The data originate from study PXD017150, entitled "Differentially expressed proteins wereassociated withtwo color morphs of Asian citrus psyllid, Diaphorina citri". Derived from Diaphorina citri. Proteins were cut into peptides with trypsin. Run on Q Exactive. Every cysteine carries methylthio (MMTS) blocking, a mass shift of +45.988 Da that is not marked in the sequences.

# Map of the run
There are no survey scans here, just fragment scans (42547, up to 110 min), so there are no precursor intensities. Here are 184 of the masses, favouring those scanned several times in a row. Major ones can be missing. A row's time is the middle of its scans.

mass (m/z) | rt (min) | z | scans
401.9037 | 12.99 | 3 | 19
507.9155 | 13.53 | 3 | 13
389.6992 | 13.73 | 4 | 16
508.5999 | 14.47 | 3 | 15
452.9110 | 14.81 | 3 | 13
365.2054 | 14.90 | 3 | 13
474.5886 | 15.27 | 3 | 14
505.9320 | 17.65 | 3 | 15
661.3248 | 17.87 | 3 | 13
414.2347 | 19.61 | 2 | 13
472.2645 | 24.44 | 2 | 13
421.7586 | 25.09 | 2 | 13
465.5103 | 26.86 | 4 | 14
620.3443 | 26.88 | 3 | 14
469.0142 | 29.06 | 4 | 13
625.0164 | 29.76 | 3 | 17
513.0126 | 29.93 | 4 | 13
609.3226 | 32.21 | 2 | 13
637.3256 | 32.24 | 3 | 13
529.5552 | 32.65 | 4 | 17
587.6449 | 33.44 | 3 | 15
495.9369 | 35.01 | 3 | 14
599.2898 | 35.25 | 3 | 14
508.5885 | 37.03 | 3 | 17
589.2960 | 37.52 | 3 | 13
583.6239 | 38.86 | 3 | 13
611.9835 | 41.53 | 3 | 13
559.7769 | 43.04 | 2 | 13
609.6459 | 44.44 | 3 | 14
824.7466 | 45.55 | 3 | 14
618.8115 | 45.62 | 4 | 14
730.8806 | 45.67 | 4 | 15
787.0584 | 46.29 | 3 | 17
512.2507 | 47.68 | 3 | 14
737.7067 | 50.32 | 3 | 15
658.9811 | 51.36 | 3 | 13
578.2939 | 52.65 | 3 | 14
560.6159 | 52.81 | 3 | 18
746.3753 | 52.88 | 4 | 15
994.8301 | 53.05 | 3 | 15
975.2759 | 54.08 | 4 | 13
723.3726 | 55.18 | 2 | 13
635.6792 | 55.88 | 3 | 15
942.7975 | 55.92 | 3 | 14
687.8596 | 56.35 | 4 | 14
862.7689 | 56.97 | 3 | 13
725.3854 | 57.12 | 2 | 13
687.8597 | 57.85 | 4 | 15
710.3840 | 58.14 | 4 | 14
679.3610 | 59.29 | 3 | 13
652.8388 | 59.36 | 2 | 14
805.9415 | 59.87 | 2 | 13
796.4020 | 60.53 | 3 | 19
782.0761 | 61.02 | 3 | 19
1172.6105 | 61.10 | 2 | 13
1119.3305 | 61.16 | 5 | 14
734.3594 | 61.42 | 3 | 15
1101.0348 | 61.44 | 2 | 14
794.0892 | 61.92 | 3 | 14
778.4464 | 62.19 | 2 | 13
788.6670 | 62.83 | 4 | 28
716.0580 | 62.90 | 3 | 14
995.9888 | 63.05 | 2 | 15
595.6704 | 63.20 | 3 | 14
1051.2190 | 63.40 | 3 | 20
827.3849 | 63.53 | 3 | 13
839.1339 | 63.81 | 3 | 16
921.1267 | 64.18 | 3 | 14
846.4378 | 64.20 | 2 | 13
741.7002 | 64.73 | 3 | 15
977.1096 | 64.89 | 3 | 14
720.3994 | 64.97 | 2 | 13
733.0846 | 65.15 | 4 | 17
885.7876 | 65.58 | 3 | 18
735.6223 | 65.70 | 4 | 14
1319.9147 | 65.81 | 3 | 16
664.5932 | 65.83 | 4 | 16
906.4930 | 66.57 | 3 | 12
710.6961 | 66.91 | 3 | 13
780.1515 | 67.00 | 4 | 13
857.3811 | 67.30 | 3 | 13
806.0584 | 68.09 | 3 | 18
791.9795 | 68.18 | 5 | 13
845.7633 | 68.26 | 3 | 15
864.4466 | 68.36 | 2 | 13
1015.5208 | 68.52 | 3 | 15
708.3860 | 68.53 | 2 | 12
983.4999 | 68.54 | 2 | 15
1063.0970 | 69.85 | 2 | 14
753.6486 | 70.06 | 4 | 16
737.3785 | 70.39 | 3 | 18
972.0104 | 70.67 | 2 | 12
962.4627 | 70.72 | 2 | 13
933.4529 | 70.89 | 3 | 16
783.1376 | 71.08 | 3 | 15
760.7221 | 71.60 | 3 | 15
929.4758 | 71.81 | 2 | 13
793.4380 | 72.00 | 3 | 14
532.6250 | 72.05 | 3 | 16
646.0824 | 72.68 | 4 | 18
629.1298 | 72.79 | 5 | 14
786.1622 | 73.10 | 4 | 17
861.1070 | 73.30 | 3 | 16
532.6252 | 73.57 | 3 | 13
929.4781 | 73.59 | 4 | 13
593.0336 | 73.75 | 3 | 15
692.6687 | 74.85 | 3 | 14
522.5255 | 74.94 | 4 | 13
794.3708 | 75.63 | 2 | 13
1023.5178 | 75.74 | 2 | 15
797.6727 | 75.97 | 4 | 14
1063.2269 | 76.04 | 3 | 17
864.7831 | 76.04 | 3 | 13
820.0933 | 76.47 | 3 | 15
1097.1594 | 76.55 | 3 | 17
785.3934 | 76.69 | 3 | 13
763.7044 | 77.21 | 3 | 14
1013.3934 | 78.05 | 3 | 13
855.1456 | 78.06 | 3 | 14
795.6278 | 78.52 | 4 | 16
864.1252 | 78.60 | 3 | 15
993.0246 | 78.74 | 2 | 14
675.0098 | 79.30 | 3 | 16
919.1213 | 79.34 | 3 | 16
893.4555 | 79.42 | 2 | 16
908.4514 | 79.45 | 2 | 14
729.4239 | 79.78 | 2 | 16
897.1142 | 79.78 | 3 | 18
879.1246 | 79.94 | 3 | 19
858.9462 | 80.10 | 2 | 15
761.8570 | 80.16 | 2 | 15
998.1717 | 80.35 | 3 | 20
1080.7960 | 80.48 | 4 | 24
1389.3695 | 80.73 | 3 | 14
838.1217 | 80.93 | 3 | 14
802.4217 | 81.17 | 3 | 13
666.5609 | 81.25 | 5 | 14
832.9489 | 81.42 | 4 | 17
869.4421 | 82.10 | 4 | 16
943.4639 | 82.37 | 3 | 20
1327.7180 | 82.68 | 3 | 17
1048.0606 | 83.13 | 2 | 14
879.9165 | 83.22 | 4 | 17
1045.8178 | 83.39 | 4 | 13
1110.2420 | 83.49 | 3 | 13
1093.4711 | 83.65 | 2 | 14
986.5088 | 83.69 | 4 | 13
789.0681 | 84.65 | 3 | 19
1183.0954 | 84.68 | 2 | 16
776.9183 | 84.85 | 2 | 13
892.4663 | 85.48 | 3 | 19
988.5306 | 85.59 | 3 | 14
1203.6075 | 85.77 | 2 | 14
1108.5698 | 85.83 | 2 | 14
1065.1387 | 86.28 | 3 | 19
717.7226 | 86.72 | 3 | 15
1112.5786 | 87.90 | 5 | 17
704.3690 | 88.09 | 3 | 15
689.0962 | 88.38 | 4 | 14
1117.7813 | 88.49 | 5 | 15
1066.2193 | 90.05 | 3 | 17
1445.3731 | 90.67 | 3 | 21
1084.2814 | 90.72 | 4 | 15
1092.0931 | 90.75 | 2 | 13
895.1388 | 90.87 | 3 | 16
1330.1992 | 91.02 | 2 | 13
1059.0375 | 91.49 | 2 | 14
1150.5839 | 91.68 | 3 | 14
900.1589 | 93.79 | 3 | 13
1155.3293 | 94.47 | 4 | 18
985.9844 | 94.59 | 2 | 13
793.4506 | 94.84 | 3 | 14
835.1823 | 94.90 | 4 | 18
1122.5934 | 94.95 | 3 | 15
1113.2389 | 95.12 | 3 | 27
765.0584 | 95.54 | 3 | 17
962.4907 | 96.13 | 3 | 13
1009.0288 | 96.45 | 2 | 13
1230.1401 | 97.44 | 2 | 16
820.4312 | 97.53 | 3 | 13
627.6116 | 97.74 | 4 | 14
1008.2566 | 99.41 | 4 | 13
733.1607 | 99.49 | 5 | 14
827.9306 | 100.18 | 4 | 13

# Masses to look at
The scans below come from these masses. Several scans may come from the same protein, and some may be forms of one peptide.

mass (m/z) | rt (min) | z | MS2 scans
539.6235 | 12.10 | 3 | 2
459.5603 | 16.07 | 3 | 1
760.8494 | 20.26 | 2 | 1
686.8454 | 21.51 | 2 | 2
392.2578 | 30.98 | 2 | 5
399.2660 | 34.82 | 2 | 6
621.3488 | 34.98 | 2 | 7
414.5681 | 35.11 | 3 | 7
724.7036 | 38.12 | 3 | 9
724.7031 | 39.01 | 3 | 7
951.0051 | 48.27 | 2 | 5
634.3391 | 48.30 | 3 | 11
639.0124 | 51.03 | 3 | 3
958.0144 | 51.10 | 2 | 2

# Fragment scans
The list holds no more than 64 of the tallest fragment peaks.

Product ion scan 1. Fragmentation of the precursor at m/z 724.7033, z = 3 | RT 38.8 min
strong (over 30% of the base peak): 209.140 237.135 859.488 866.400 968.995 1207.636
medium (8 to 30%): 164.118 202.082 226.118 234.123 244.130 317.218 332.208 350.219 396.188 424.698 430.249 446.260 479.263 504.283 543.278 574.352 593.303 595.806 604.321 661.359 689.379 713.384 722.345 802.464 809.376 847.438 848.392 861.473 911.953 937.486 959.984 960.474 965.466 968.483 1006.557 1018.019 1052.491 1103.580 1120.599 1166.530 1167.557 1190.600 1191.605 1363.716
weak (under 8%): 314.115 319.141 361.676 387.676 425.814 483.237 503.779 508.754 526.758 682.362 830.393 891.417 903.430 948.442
Candidate sequences: {"HVLENESGVSNFGLDKEGLK": "high, 99%"}
From: Alpha-crystallin A chain-like (LOC103512951, A0A1S3D7B6)
Interpreted peaks: 209.140 a2, 866.400 b8, 859.488 y8, 237.135 b2, 1207.636 y11, 965.466 b9, 689.379 y6, 1006.557 y9, 574.352 y5, 848.392 b8-18, 332.208 b3-18, 446.260 y4, 424.698 b8-18^2+, 1191.605 y11-17 isotope, 722.345 b6, 1120.599 y10, 593.303 b5, 317.218 y3, 430.249 y8^2+, 350.219 b3, 1190.600 y11-17, 396.188 b7-18^2+, 809.376 b7, 802.464 y7, 1363.716 y13, 604.321 y11^2+, 1166.530 b11, 968.483 y18^2+, 202.082 int. SN, 479.263 b4, 1018.019 y19^2+, 911.953 y17^2+, 1103.580 y10-17, 959.984 y18-17^2+, 595.806 y11-17^2+, 504.283 y9^2+ isotope, 244.130 int. DK, 1052.491 b10, 682.362 y13^2+, 903.430 y17-17^2+, 503.779 y9^2+, 483.237 b9^2+, 948.442 b9-17, 361.676 b6^2+, 526.758 b10^2+, 319.141 int. NFG

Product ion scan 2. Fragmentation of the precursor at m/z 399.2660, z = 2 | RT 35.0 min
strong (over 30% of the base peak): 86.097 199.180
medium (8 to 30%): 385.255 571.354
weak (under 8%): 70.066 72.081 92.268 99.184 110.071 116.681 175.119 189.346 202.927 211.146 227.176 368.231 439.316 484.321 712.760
Candidate sequences: {"ILSVPLR": "fairly high, 95%"}
From: Alpha-crystallin A chain-like (LOC103512951, A0A1S3D7B6)
Interpreted peaks: 86.097 imm L/I, 199.180 a2, 571.354 y5, 385.255 y3, 175.119 y1, 227.176 b2, 368.231 y3-17, 70.066 imm P, 72.081 imm V, 484.321 y4, 211.146 int. PL

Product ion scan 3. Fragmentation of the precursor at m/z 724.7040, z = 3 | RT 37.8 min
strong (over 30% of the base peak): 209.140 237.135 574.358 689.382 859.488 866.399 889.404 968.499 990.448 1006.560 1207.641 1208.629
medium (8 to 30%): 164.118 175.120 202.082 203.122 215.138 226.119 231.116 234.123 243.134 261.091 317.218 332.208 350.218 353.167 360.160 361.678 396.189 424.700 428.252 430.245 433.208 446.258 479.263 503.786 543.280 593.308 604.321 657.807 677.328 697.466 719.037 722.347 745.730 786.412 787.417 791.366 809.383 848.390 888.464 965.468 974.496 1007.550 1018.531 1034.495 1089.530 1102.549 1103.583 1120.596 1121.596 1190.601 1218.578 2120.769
The same precursor as scan 1. Recurring here: scan 1's y8, y8^2+, y9, y9^2+, y10, y11, y11^2+ and y18^2+.
Candidate sequences: {"HVLENESGVSNFGLDKEGLK": "high, 99%"}
From: Alpha-crystallin A chain-like (LOC103512951, A0A1S3D7B6)
Interpreted peaks: 209.140 a2, 237.135 b2, 859.488 y8, 866.399 b8, 1207.641 y11, 689.382 y6, 1006.560 y9, 968.499 y18^2+, 574.358 y5, 593.308 b5, 317.218 y3, 848.390 b8-18, 424.700 b8-18^2+, 332.208 b3-18, 965.468 b9, 722.347 b6, 446.258 y4, 396.189 b7-18^2+, 1190.601 y11-17, 430.245 y8^2+, 350.218 b3, 479.263 b4, 243.134 int. LE, 202.082 int. SN, 604.321 y11^2+, 428.252 y4-18, 503.786 y9^2+, 353.167 b6-17^2+, 1103.583 y10-17, 215.138 int. LE-28, 719.037 p-17^3+, 1120.596 y10, 361.678 b6^2+, 433.208 int. FGLD, 809.383 b7, 1034.495 b10-18, 791.366 b7-18

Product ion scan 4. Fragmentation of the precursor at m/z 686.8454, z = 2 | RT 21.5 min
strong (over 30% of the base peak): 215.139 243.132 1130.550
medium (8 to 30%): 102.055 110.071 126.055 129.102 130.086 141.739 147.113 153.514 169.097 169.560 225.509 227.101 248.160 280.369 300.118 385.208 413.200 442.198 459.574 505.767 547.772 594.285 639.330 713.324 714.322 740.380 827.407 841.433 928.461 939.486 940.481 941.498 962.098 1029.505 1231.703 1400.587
Candidate sequences: {"IETTSTTYEVTK": "high, 99%"}
From: Titin-like (LOC103520471, A0A3Q0JKM2)
Interpreted peaks: 215.139 a2, 243.132 b2, 1130.550 y10, 928.461 y8, 1029.505 y9, 129.102 y1-18, 639.330 y5, 740.380 y6, 102.055 imm E, 147.113 y1, 248.160 y2, 841.433 y7, 130.086 y1-17

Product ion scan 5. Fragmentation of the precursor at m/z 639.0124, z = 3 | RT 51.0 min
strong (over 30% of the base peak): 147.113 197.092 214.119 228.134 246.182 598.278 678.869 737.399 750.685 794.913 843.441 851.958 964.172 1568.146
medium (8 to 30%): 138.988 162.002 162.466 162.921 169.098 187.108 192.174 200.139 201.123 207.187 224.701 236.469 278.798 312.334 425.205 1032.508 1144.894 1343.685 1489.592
Candidate sequences: {"VNLDVQQFKPE(+14.02)EIDVK": "very low, 15%", "VNLDVQQFKPEE(+14.02)IDVK": "very low, 15%", "VNLDVQQFKPEEID(+14.02)VK": "very low, 5%", "other": "medium, 65%"}
These differ only in where the modification sits.
From: Alpha-crystallin A chain-like (LOC103512951, A0A1S3D7B6), if the peptide is right
Interpreted peaks (top candidate): 843.441 y7, 214.119 b2, 246.182 y2, 147.113 y1, 794.913 y13^2+, 737.399 y12^2+, 228.134 int. NL, 678.869 y11-18^2+, 197.092 b2-17, 200.139 int. NL-28, 425.205 b4-17

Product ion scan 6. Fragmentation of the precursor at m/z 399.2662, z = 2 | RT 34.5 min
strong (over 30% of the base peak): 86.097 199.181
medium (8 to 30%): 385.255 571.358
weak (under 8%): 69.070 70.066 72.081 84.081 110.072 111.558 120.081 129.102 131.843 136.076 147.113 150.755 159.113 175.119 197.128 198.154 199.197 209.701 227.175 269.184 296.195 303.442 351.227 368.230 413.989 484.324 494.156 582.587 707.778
The same precursor as scan 2. Recurring here: that scan's b2, y1, y3, y4 and y5.
Candidate sequences: {"ILSVPLR": "fairly high, 90%"}
From: Alpha-crystallin A chain-like (LOC103512951, A0A1S3D7B6)
Interpreted peaks: 86.097 imm L/I, 199.181 a2, 571.358 y5, 385.255 y3, 70.066 imm P, 227.175 b2, 175.119 y1, 368.230 y3-17, 72.081 imm V, 197.128 int. VP, 484.324 y4, 296.195 b3-18

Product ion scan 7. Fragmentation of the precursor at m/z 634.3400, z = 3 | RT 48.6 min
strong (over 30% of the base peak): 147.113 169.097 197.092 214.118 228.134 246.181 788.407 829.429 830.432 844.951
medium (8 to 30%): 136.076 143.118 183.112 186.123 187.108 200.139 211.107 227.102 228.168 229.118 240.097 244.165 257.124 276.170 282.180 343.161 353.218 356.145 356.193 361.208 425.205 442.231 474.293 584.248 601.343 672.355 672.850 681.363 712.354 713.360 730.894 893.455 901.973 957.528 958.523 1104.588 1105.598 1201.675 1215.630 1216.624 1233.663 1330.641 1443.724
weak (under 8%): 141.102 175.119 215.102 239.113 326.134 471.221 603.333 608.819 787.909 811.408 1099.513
Candidate sequences: {"VNLDVQQFKPEEIDVK": "high, 99%"}
From: Alpha-crystallin A chain-like (LOC103512951, A0A1S3D7B6)
Interpreted peaks: 214.118 b2, 246.181 y2, 829.429 y7, 147.113 y1, 197.092 b2-17, 343.161 int. NLD, 356.145 int. PEE, 361.208 y3, 1216.624 y10-17 isotope, 1215.630 y10-17, 425.205 b4-17, 186.123 a2, 957.528 y8, 474.293 y4, 1104.588 y9, 442.231 b4, 228.168 y2-18, 356.193 int. VQQ, 787.909 y13^2+, 471.221 int. DVQQ, 603.333 y5

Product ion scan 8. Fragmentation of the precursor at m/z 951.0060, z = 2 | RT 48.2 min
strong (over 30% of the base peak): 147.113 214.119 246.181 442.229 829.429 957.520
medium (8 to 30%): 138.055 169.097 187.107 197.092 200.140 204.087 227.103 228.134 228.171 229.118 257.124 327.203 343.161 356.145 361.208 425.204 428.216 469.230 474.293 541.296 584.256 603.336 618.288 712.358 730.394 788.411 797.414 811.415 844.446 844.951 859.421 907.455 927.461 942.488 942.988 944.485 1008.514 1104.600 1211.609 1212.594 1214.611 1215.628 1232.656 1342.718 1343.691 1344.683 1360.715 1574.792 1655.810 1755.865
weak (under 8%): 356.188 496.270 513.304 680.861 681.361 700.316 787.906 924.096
Same neutral mass as scan 7, in a different charge state and at about the same time. Recurring here: that scan's y2, y3, y4, y5, y7, y8, y9 and y13^2+.
Candidate sequences: {"VNLDVQQFKPEEIDVK": "high, 99%"}
From: Alpha-crystallin A chain-like (LOC103512951, A0A1S3D7B6)
Interpreted peaks: 829.429 y7, 246.181 y2, 214.119 b2, 442.229 b4, 957.520 y8, 147.113 y1, 1104.600 y9, 1655.810 b14, 361.208 y3, 584.256 int. PEEID, 1215.628 y10-17, 228.134 int. NL, 1360.715 y11, 343.161 int. NLD, 1344.683 y11-17 isotope, 541.296 b5, 425.204 b4-17, 730.394 y12^2+, 474.293 y4, 356.145 int. PEE, 942.988 p-17^2+ isotope, 1343.691 y11-17, 1232.656 y10, 327.203 b3, 257.124 int. QQ, 788.411 y13^2+ isotope, 197.092 b2-17, 944.485 b8, 942.488 p-17^2+, 797.414 b7, 603.336 y5, 844.951 y14^2+ isotope, 811.415 y7-18, 469.230 int. PEEI, 927.461 b8-17, 229.118 int. LD, 1342.718 y11-18, 228.171 y2-18, 200.140 int. NL-28, 1574.792 y13, 844.446 y14^2+, 227.103 int. PE, 681.361 y11^2+ isotope, 680.861 y11^2+, 513.304 a5, 787.906 y13^2+

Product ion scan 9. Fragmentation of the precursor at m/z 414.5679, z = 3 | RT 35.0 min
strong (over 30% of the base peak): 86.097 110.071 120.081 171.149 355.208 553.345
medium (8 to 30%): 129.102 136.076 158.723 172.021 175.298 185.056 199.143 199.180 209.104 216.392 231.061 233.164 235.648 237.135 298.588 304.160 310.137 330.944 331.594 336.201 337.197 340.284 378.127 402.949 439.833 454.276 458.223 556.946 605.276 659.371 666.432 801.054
Candidate sequences: {"VVDDFIVVHAK": "high, 99%"}
From: Alpha-crystallin A chain-like (LOC103512951, A0A1S3D7B6)
Interpreted peaks: 86.097 imm L/I, 120.081 imm F, 171.149 a2, 110.071 imm H, 553.345 y5, 355.208 y3, 378.127 int. DDF, 336.201 int. VVH, 209.104 int. HA, 666.432 y6, 454.276 y4, 231.061 int. DD, 199.143 b2, 237.135 int. VH, 337.197 y3-18, 129.102 y1-18

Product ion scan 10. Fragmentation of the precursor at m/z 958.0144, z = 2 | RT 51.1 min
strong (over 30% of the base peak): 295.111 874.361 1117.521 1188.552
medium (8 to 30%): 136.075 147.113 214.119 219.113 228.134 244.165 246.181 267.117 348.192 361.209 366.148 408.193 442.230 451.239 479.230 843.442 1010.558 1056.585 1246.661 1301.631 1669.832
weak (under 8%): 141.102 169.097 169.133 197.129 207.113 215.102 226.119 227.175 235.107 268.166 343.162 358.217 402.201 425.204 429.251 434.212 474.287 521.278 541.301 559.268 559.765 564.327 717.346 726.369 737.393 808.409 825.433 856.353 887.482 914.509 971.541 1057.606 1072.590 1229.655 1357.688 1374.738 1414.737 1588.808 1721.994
Candidate sequences: {"VNLDVQQFKPE(+14.02)EIDVK": "low, 45%", "VNLDVQQFKPEE(+14.02)IDVK": "low, 45%"}
These differ only in where the modification sits.
From: Alpha-crystallin A chain-like (LOC103512951, A0A1S3D7B6)
Interpreted peaks (top candidate): 246.181 y2, 843.442 y7, 214.119 b2, 147.113 y1, 442.230 b4, 1669.832 b14, 361.209 y3, 1246.661 y10, 737.393 y12^2+, 971.541 y8, 1229.655 y10-17, 1374.738 y11, 343.162 int. NLD, 1072.590 b9, 1357.688 y11-17, 425.204 b4-17, 825.433 y7-18, 1588.808 y13, 474.287 y4, 541.301 b5

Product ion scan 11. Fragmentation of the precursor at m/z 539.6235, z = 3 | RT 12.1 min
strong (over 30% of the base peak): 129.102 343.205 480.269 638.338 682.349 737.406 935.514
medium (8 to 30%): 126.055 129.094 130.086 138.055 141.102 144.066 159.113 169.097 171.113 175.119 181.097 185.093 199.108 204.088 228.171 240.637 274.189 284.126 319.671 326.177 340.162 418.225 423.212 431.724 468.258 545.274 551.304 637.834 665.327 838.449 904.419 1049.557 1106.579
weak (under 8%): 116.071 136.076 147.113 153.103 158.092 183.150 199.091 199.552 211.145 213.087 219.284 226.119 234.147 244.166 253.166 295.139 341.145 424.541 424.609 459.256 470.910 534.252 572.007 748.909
Candidate sequences: {"KVDPAGNPTVSAHPAR": "high, 99%"}
From: Nucleolar protein 10 (LOC103510457, A0A1S3D312)
Interpreted peaks: 638.338 y6, 343.205 y3, 737.406 y7, 682.349 b7, 480.269 y4, 935.514 y9, 175.119 y1, 340.162 int. PAGN, 637.834 b13^2+, 551.304 y5, 665.327 b7-17, 199.108 int. PT, 468.258 y9^2+, 171.113 int. PT-28, 838.449 y8, 169.097 int. PA, 181.097 int. PT-18, 319.671 y6^2+, 1049.557 y10, 185.093 int. DP-28, 1106.579 y11, 431.724 b9-18^2+, 141.102 int. PA-28, 326.177 b3-17, 240.637 y4^2+, 545.274 y11-17^2+, 228.171 b2, 284.126 int. DPA, 226.119 int. PAG, 341.145 int. DPAG, 459.256 y9-18^2+, 213.087 int. DP, 158.092 y1-17, 211.145 b2-17

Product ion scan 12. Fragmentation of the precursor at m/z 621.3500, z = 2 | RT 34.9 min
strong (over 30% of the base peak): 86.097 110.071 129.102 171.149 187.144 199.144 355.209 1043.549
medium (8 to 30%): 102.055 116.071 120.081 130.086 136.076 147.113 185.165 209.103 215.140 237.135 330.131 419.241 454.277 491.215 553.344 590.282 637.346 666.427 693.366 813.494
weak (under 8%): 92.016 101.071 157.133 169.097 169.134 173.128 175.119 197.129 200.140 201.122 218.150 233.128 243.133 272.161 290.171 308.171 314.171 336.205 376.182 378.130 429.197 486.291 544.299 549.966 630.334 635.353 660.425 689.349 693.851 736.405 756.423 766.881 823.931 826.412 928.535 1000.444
Same neutral mass as scan 9, at another charge and at about the same time. Shared peaks include scan 9's b2, y3, y4, y5 and y6.
Candidate sequences: {"VVDDFIVVHAK": "high, 99%"}
From: Alpha-crystallin A chain-like (LOC103512951, A0A1S3D7B6)
Interpreted peaks: 171.149 a2, 86.097 imm L/I, 1043.549 y9, 129.102 y1-18, 110.071 imm H, 199.144 b2, 355.209 y3, 120.081 imm F, 666.427 y6, 553.344 y5, 454.277 y4, 209.103 int. HA, 147.113 y1, 813.494 y7, 491.215 int. DDFI, 237.135 int. VH, 130.086 y1-17, 330.131 int. VDD, 378.130 int. DDF, 689.349 b6, 201.122 y2-17, 314.171 b3, 218.150 y2, 200.140 y2-18, 429.197 b4, 308.171 int. VHA, 336.205 int. VVH

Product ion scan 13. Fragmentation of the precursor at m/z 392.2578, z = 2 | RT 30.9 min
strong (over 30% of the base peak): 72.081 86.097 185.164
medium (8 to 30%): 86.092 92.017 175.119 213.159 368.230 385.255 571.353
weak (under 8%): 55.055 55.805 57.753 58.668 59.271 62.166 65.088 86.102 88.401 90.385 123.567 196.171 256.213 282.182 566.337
Candidate sequences: {"VLSVPLR": "medium, 75%", "other": "very low, 25%"}
From: a variant or close relative of Alpha-crystallin A chain-like (LOC103512951, A0A1S3D7B6), if the peptide is right
Interpreted peaks: 72.081 imm V, 86.097 imm L/I, 185.164 a2, 571.353 y5, 213.159 b2, 385.255 y3, 175.119 y1, 368.230 y3-17, 282.182 b3-18

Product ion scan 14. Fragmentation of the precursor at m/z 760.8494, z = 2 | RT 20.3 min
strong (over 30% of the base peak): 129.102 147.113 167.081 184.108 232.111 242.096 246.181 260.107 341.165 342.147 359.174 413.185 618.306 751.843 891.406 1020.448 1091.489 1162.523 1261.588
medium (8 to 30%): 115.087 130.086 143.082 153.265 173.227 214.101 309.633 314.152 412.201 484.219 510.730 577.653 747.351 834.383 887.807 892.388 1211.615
Candidate sequences: {"QMVAAEGSEGAEDVK": "high, 99%"}
From: peptidylprolyl isomerase (LOC103521664, A0A1S3DPH7)
Interpreted peaks: 342.147 b3-17, 260.107 b2, 1162.523 y12, 891.406 y9, 413.185 b4-17, 232.111 a2, 1091.489 y11, 1020.448 y10, 359.174 b3, 246.181 y2, 618.306 y6, 242.096 b2-18, 341.165 b3-18, 1261.588 y13, 751.843 p-18^2+, 129.102 y1-18, 147.113 y1, 484.219 b5-17, 412.201 b4-18, 510.730 y10^2+, 143.082 int. AA, 834.383 y8, 747.351 y7, 130.086 y1-17, 115.087 int. AA-28

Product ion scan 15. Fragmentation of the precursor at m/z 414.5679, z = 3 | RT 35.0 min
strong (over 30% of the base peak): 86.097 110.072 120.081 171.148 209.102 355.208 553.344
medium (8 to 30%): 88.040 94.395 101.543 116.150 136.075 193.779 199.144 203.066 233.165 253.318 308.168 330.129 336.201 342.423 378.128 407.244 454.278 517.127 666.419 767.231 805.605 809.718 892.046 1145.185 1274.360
Same precursor as scan 9 and at about the same time. Recurring here: scan 9's b2, y3, y4 and y5.
Candidate sequences: {"VVDDFIVVHAK": "high, 99%"}
From: Alpha-crystallin A chain-like (LOC103512951, A0A1S3D7B6)
Interpreted peaks: 120.081 imm F, 86.097 imm L/I, 171.148 a2, 355.208 y3, 553.344 y5, 110.072 imm H, 209.102 int. HA, 336.201 int. VVH, 454.278 y4, 378.128 int. DDF, 199.144 b2, 330.129 int. VDD, 88.040 imm D, 308.168 int. VHA

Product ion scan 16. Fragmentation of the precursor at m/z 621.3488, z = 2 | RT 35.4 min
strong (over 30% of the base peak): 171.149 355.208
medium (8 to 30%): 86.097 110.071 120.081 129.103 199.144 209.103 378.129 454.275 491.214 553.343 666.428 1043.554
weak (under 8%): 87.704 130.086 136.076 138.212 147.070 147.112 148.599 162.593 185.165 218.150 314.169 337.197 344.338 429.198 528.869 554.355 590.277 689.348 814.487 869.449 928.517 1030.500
Same neutral mass as scan 9, at another charge and at about the same time. Recurring here: scan 9's b2, y3, y4, y5 and y6.
Candidate sequences: {"VVDDFIVVHAK": "high, 99%"}
From: Alpha-crystallin A chain-like (LOC103512951, A0A1S3D7B6)
Interpreted peaks: 171.149 a2, 355.208 y3, 199.144 b2, 1043.554 y9, 120.081 imm F, 454.275 y4, 110.071 imm H, 553.343 y5, 86.097 imm L/I, 378.129 int. DDF, 209.103 int. HA, 666.428 y6, 129.103 y1-18, 491.214 int. DDFI, 928.517 y8, 147.112 y1, 689.348 b6, 130.086 y1-17, 337.197 y3-18, 314.169 b3, 429.198 b4, 218.150 y2

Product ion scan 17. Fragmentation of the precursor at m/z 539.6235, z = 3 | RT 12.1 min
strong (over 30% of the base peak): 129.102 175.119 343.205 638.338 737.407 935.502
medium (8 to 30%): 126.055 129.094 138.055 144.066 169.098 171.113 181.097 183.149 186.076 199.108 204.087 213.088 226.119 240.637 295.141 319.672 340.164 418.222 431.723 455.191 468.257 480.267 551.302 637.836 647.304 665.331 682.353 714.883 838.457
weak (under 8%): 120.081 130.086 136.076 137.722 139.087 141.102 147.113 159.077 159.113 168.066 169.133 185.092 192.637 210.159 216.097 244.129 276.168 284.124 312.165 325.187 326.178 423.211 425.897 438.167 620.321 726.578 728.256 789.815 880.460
The same precursor as scan 11 and at about the same time. Recurring here: scan 11's y4^2+, y5, y6, y6^2+, y7, y8, y9 and y9^2+.
Candidate sequences: {"KVDPAGNPTVSAHPAR": "high, 99%"}
From: Nucleolar protein 10 (LOC103510457, A0A1S3D312)
Interpreted peaks: 638.338 y6, 343.205 y3, 737.407 y7, 935.502 y9, 175.119 y1, 637.836 b13^2+, 682.353 b7, 480.267 y4, 665.331 b7-17, 468.257 y9^2+, 340.164 int. PAGN, 551.302 y5, 838.457 y8, 171.113 int. PT-28, 199.108 int. PT, 213.088 int. DP, 169.098 int. PA, 431.723 b9-18^2+, 181.097 int. PT-18, 319.672 y6^2+, 240.637 y4^2+, 226.119 int. PAG, 880.460 b9, 620.321 y6-18, 185.092 int. DP-28, 141.102 int. PA-28, 326.178 y3-17, 284.124 int. DPA, 210.159 b2-18, 325.187 b3-18, 159.077 int. SA

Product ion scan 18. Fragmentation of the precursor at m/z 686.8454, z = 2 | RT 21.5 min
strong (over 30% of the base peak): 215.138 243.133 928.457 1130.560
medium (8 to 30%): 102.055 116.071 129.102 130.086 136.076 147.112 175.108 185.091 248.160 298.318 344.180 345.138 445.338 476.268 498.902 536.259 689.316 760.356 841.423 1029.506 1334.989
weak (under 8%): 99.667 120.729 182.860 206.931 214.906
The same precursor as scan 4 and at about the same time. The peaks in common include that scan's b2, y1, y2, y7, y8, y9 and y10.
Candidate sequences: {"IETTSTTYEVTK": "high, 99%"}
From: Titin-like (LOC103520471, A0A3Q0JKM2)
Interpreted peaks: 215.138 a2, 243.133 b2, 1130.560 y10, 928.457 y8, 248.160 y2, 1029.506 y9, 129.102 y1-18, 841.423 y7, 476.268 y4, 130.086 y1-17, 147.112 y1, 102.055 imm E, 136.076 imm Y, 344.180 b3

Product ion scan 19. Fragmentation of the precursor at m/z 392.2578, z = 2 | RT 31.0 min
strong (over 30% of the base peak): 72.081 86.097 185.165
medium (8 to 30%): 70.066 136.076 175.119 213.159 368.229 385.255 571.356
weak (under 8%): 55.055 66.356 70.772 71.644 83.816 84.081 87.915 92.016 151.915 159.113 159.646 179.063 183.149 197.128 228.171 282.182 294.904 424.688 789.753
Candidate sequences: {"VLSVPLR": "medium, 70%", "other": "very low, 30%"}
From: a variant or close relative of Alpha-crystallin A chain-like (LOC103512951, A0A1S3D7B6), if the peptide is right
Interpreted peaks: 86.097 imm L/I, 72.081 imm V, 185.165 a2, 571.356 y5, 175.119 y1, 213.159 b2, 385.255 y3, 368.229 y3-17, 70.066 imm P, 282.182 b3-18, 197.128 int. VP

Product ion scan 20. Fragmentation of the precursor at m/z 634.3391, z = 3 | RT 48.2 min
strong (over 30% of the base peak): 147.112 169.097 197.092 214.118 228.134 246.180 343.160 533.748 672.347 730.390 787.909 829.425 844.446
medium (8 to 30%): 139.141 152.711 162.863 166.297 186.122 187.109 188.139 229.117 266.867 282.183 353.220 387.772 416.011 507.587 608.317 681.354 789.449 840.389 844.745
The same neutral mass as scan 8, in a different charge state and at about the same time. The peaks in common include that scan's b2, y1, y2, y7, y12^2+, y13^2+ and y14^2+.
Candidate sequences: {"VNLDVQQFKPEEIDVK": "fairly high, 90%"}
From: Alpha-crystallin A chain-like (LOC103512951, A0A1S3D7B6)
Interpreted peaks: 214.118 b2, 246.180 y2, 829.425 y7, 730.390 y12^2+, 147.112 y1, 844.446 y14^2+, 228.134 int. NL, 197.092 b2-17, 787.909 y13^2+, 343.160 int. NLD, 672.347 y11-17^2+, 229.117 int. LD, 608.317 y10-17^2+, 186.122 a2

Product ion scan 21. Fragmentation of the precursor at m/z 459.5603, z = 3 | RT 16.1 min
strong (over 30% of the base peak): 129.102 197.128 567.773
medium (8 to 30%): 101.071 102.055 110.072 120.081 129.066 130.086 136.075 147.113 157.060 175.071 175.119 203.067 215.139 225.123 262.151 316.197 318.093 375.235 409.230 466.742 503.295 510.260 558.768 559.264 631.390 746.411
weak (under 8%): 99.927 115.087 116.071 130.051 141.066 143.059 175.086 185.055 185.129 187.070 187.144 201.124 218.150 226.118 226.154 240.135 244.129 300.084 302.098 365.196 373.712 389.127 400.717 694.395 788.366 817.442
Candidate sequences: {"EIDSDADKQLSR": "high, 99%"}
From: peptidylprolyl isomerase (LOC103521664, A0A1S3DPH7)
Interpreted peaks: 567.773 y10^2+, 215.139 a2, 510.260 y9^2+, 503.295 y4, 175.119 y1, 466.742 y8^2+, 375.235 y3, 409.230 y7^2+, 225.123 b2-18, 102.055 a1, 746.411 y6, 559.264 y10-17^2+, 631.390 y5, 558.768 y10-18^2+, 318.093 int. DSD, 316.197 y5^2+, 262.151 y2, 101.071 imm Q, 300.084 int. DSD-18, 373.712 y6^2+, 400.717 y7-17^2+, 389.127 int. DSDA, 302.098 int. DAD, 365.196 y6-17^2+

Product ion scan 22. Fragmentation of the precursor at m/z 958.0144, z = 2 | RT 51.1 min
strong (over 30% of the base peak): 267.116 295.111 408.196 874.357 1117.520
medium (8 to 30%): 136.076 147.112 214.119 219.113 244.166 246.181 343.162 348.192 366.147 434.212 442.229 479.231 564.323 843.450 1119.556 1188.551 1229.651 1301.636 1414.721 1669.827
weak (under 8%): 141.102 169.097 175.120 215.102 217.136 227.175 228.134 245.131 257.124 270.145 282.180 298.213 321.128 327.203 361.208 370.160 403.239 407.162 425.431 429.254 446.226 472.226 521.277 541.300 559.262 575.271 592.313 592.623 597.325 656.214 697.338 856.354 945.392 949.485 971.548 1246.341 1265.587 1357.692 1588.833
Candidate sequences: {"VNLDVQQFKPE(+14.02)EIDVK": "low, 45%", "VNLDVQQFKPEE(+14.02)IDVK": "low, 45%", "other": "very low, 10%"}
These differ only in where the modification sits.
From: Alpha-crystallin A chain-like (LOC103512951, A0A1S3D7B6)
Interpreted peaks (top candidate): 843.450 y7, 246.181 y2, 442.229 b4, 214.119 b2, 147.112 y1, 1229.651 y10-17, 1669.827 b14, 971.548 y8, 1588.833 y13, 1357.692 y11-17, 541.300 b5, 361.208 y3, 949.485 p-17^2+, 327.203 b3

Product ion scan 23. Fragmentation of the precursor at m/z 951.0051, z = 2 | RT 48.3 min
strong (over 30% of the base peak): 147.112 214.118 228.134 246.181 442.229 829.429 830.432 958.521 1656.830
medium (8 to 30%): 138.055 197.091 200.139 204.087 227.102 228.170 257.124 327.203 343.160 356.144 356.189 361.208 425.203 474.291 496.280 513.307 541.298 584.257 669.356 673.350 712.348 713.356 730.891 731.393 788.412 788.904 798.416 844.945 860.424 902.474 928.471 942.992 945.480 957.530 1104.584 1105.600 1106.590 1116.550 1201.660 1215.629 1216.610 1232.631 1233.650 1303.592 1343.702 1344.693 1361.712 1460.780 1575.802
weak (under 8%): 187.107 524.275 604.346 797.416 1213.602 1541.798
The same neutral mass as scan 20, in a different charge state and at about the same time. The peaks in common include scan 20's b2, y1, y2 and y7.
Candidate sequences: {"VNLDVQQFKPEEIDVK": "high, 99%"}
From: Alpha-crystallin A chain-like (LOC103512951, A0A1S3D7B6)
Interpreted peaks: 246.181 y2, 214.118 b2, 830.432 y7 isotope, 829.429 y7, 442.229 b4, 147.112 y1, 228.134 int. NL, 361.208 y3, 343.160 int. NLD, 584.257 int. PEEID, 327.203 b3, 1215.629 y10-17, 541.298 b5, 356.144 int. PEE, 1104.584 y9, 425.203 b4-17, 257.124 int. QQ, 669.356 b6, 957.530 y8, 200.139 int. NL-28, 197.091 b2-17, 227.102 int. PE, 474.291 y4, 228.170 y2-18, 524.275 b5-17, 797.416 b7

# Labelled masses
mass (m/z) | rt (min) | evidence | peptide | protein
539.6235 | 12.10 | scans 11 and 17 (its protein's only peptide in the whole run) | KVDPAGNPTVSAHPAR | Nucleolar protein 10 (A0A1S3D312) (rests on one peptide)
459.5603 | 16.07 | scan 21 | EIDSDADKQLSR | peptidylprolyl isomerase (A0A1S3DPH7)
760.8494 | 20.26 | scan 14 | QMVAAEGSEGAEDVK | peptidylprolyl isomerase (A0A1S3DPH7)
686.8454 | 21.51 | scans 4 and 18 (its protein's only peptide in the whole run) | IETTSTTYEVTK | Titin-like (A0A3Q0JKM2) (rests on one peptide)
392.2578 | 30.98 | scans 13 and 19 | VLSVPLR (uncertain) | a variant or close relative of Alpha-crystallin A chain-like (A0A1S3D7B6), if the peptide is right
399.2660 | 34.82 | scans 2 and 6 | ILSVPLR | Alpha-crystallin A chain-like (A0A1S3D7B6)
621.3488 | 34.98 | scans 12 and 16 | VVDDFIVVHAK | Alpha-crystallin A chain-like (A0A1S3D7B6)
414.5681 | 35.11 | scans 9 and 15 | VVDDFIVVHAK | Alpha-crystallin A chain-like (A0A1S3D7B6)
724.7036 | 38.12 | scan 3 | HVLENESGVSNFGLDKEGLK | Alpha-crystallin A chain-like (A0A1S3D7B6)
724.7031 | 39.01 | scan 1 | HVLENESGVSNFGLDKEGLK | Alpha-crystallin A chain-like (A0A1S3D7B6)
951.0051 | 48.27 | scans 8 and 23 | VNLDVQQFKPEEIDVK | Alpha-crystallin A chain-like (A0A1S3D7B6)
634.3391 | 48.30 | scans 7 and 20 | VNLDVQQFKPEEIDVK | Alpha-crystallin A chain-like (A0A1S3D7B6)
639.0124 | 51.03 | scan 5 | VNLDVQQFKPE(+14.02)EIDVK (only a guess) | Alpha-crystallin A chain-like (A0A1S3D7B6), if the peptide is right
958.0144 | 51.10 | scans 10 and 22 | VNLDVQQFKPE(+14.02)EIDVK (site uncertain) | Alpha-crystallin A chain-like (A0A1S3D7B6)

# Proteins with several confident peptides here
- Scans 1, 2, 3, 6, 7, 8, 9, 10, 12, 15, 16, 20, 22 and 23: 4 peptides of Alpha-crystallin A chain-like (LOC103512951, A0A1S3D7B6). These scans cover residues 42-48 and 57-103 of its 189 residues. Scans 5, 13 and 19 may belong here too.
- Scans 14 and 21: 2 peptides of peptidylprolyl isomerase (LOC103521664, A0A1S3DPH7). These scans cover residues 53-64 and 74-88 of its 126 residues.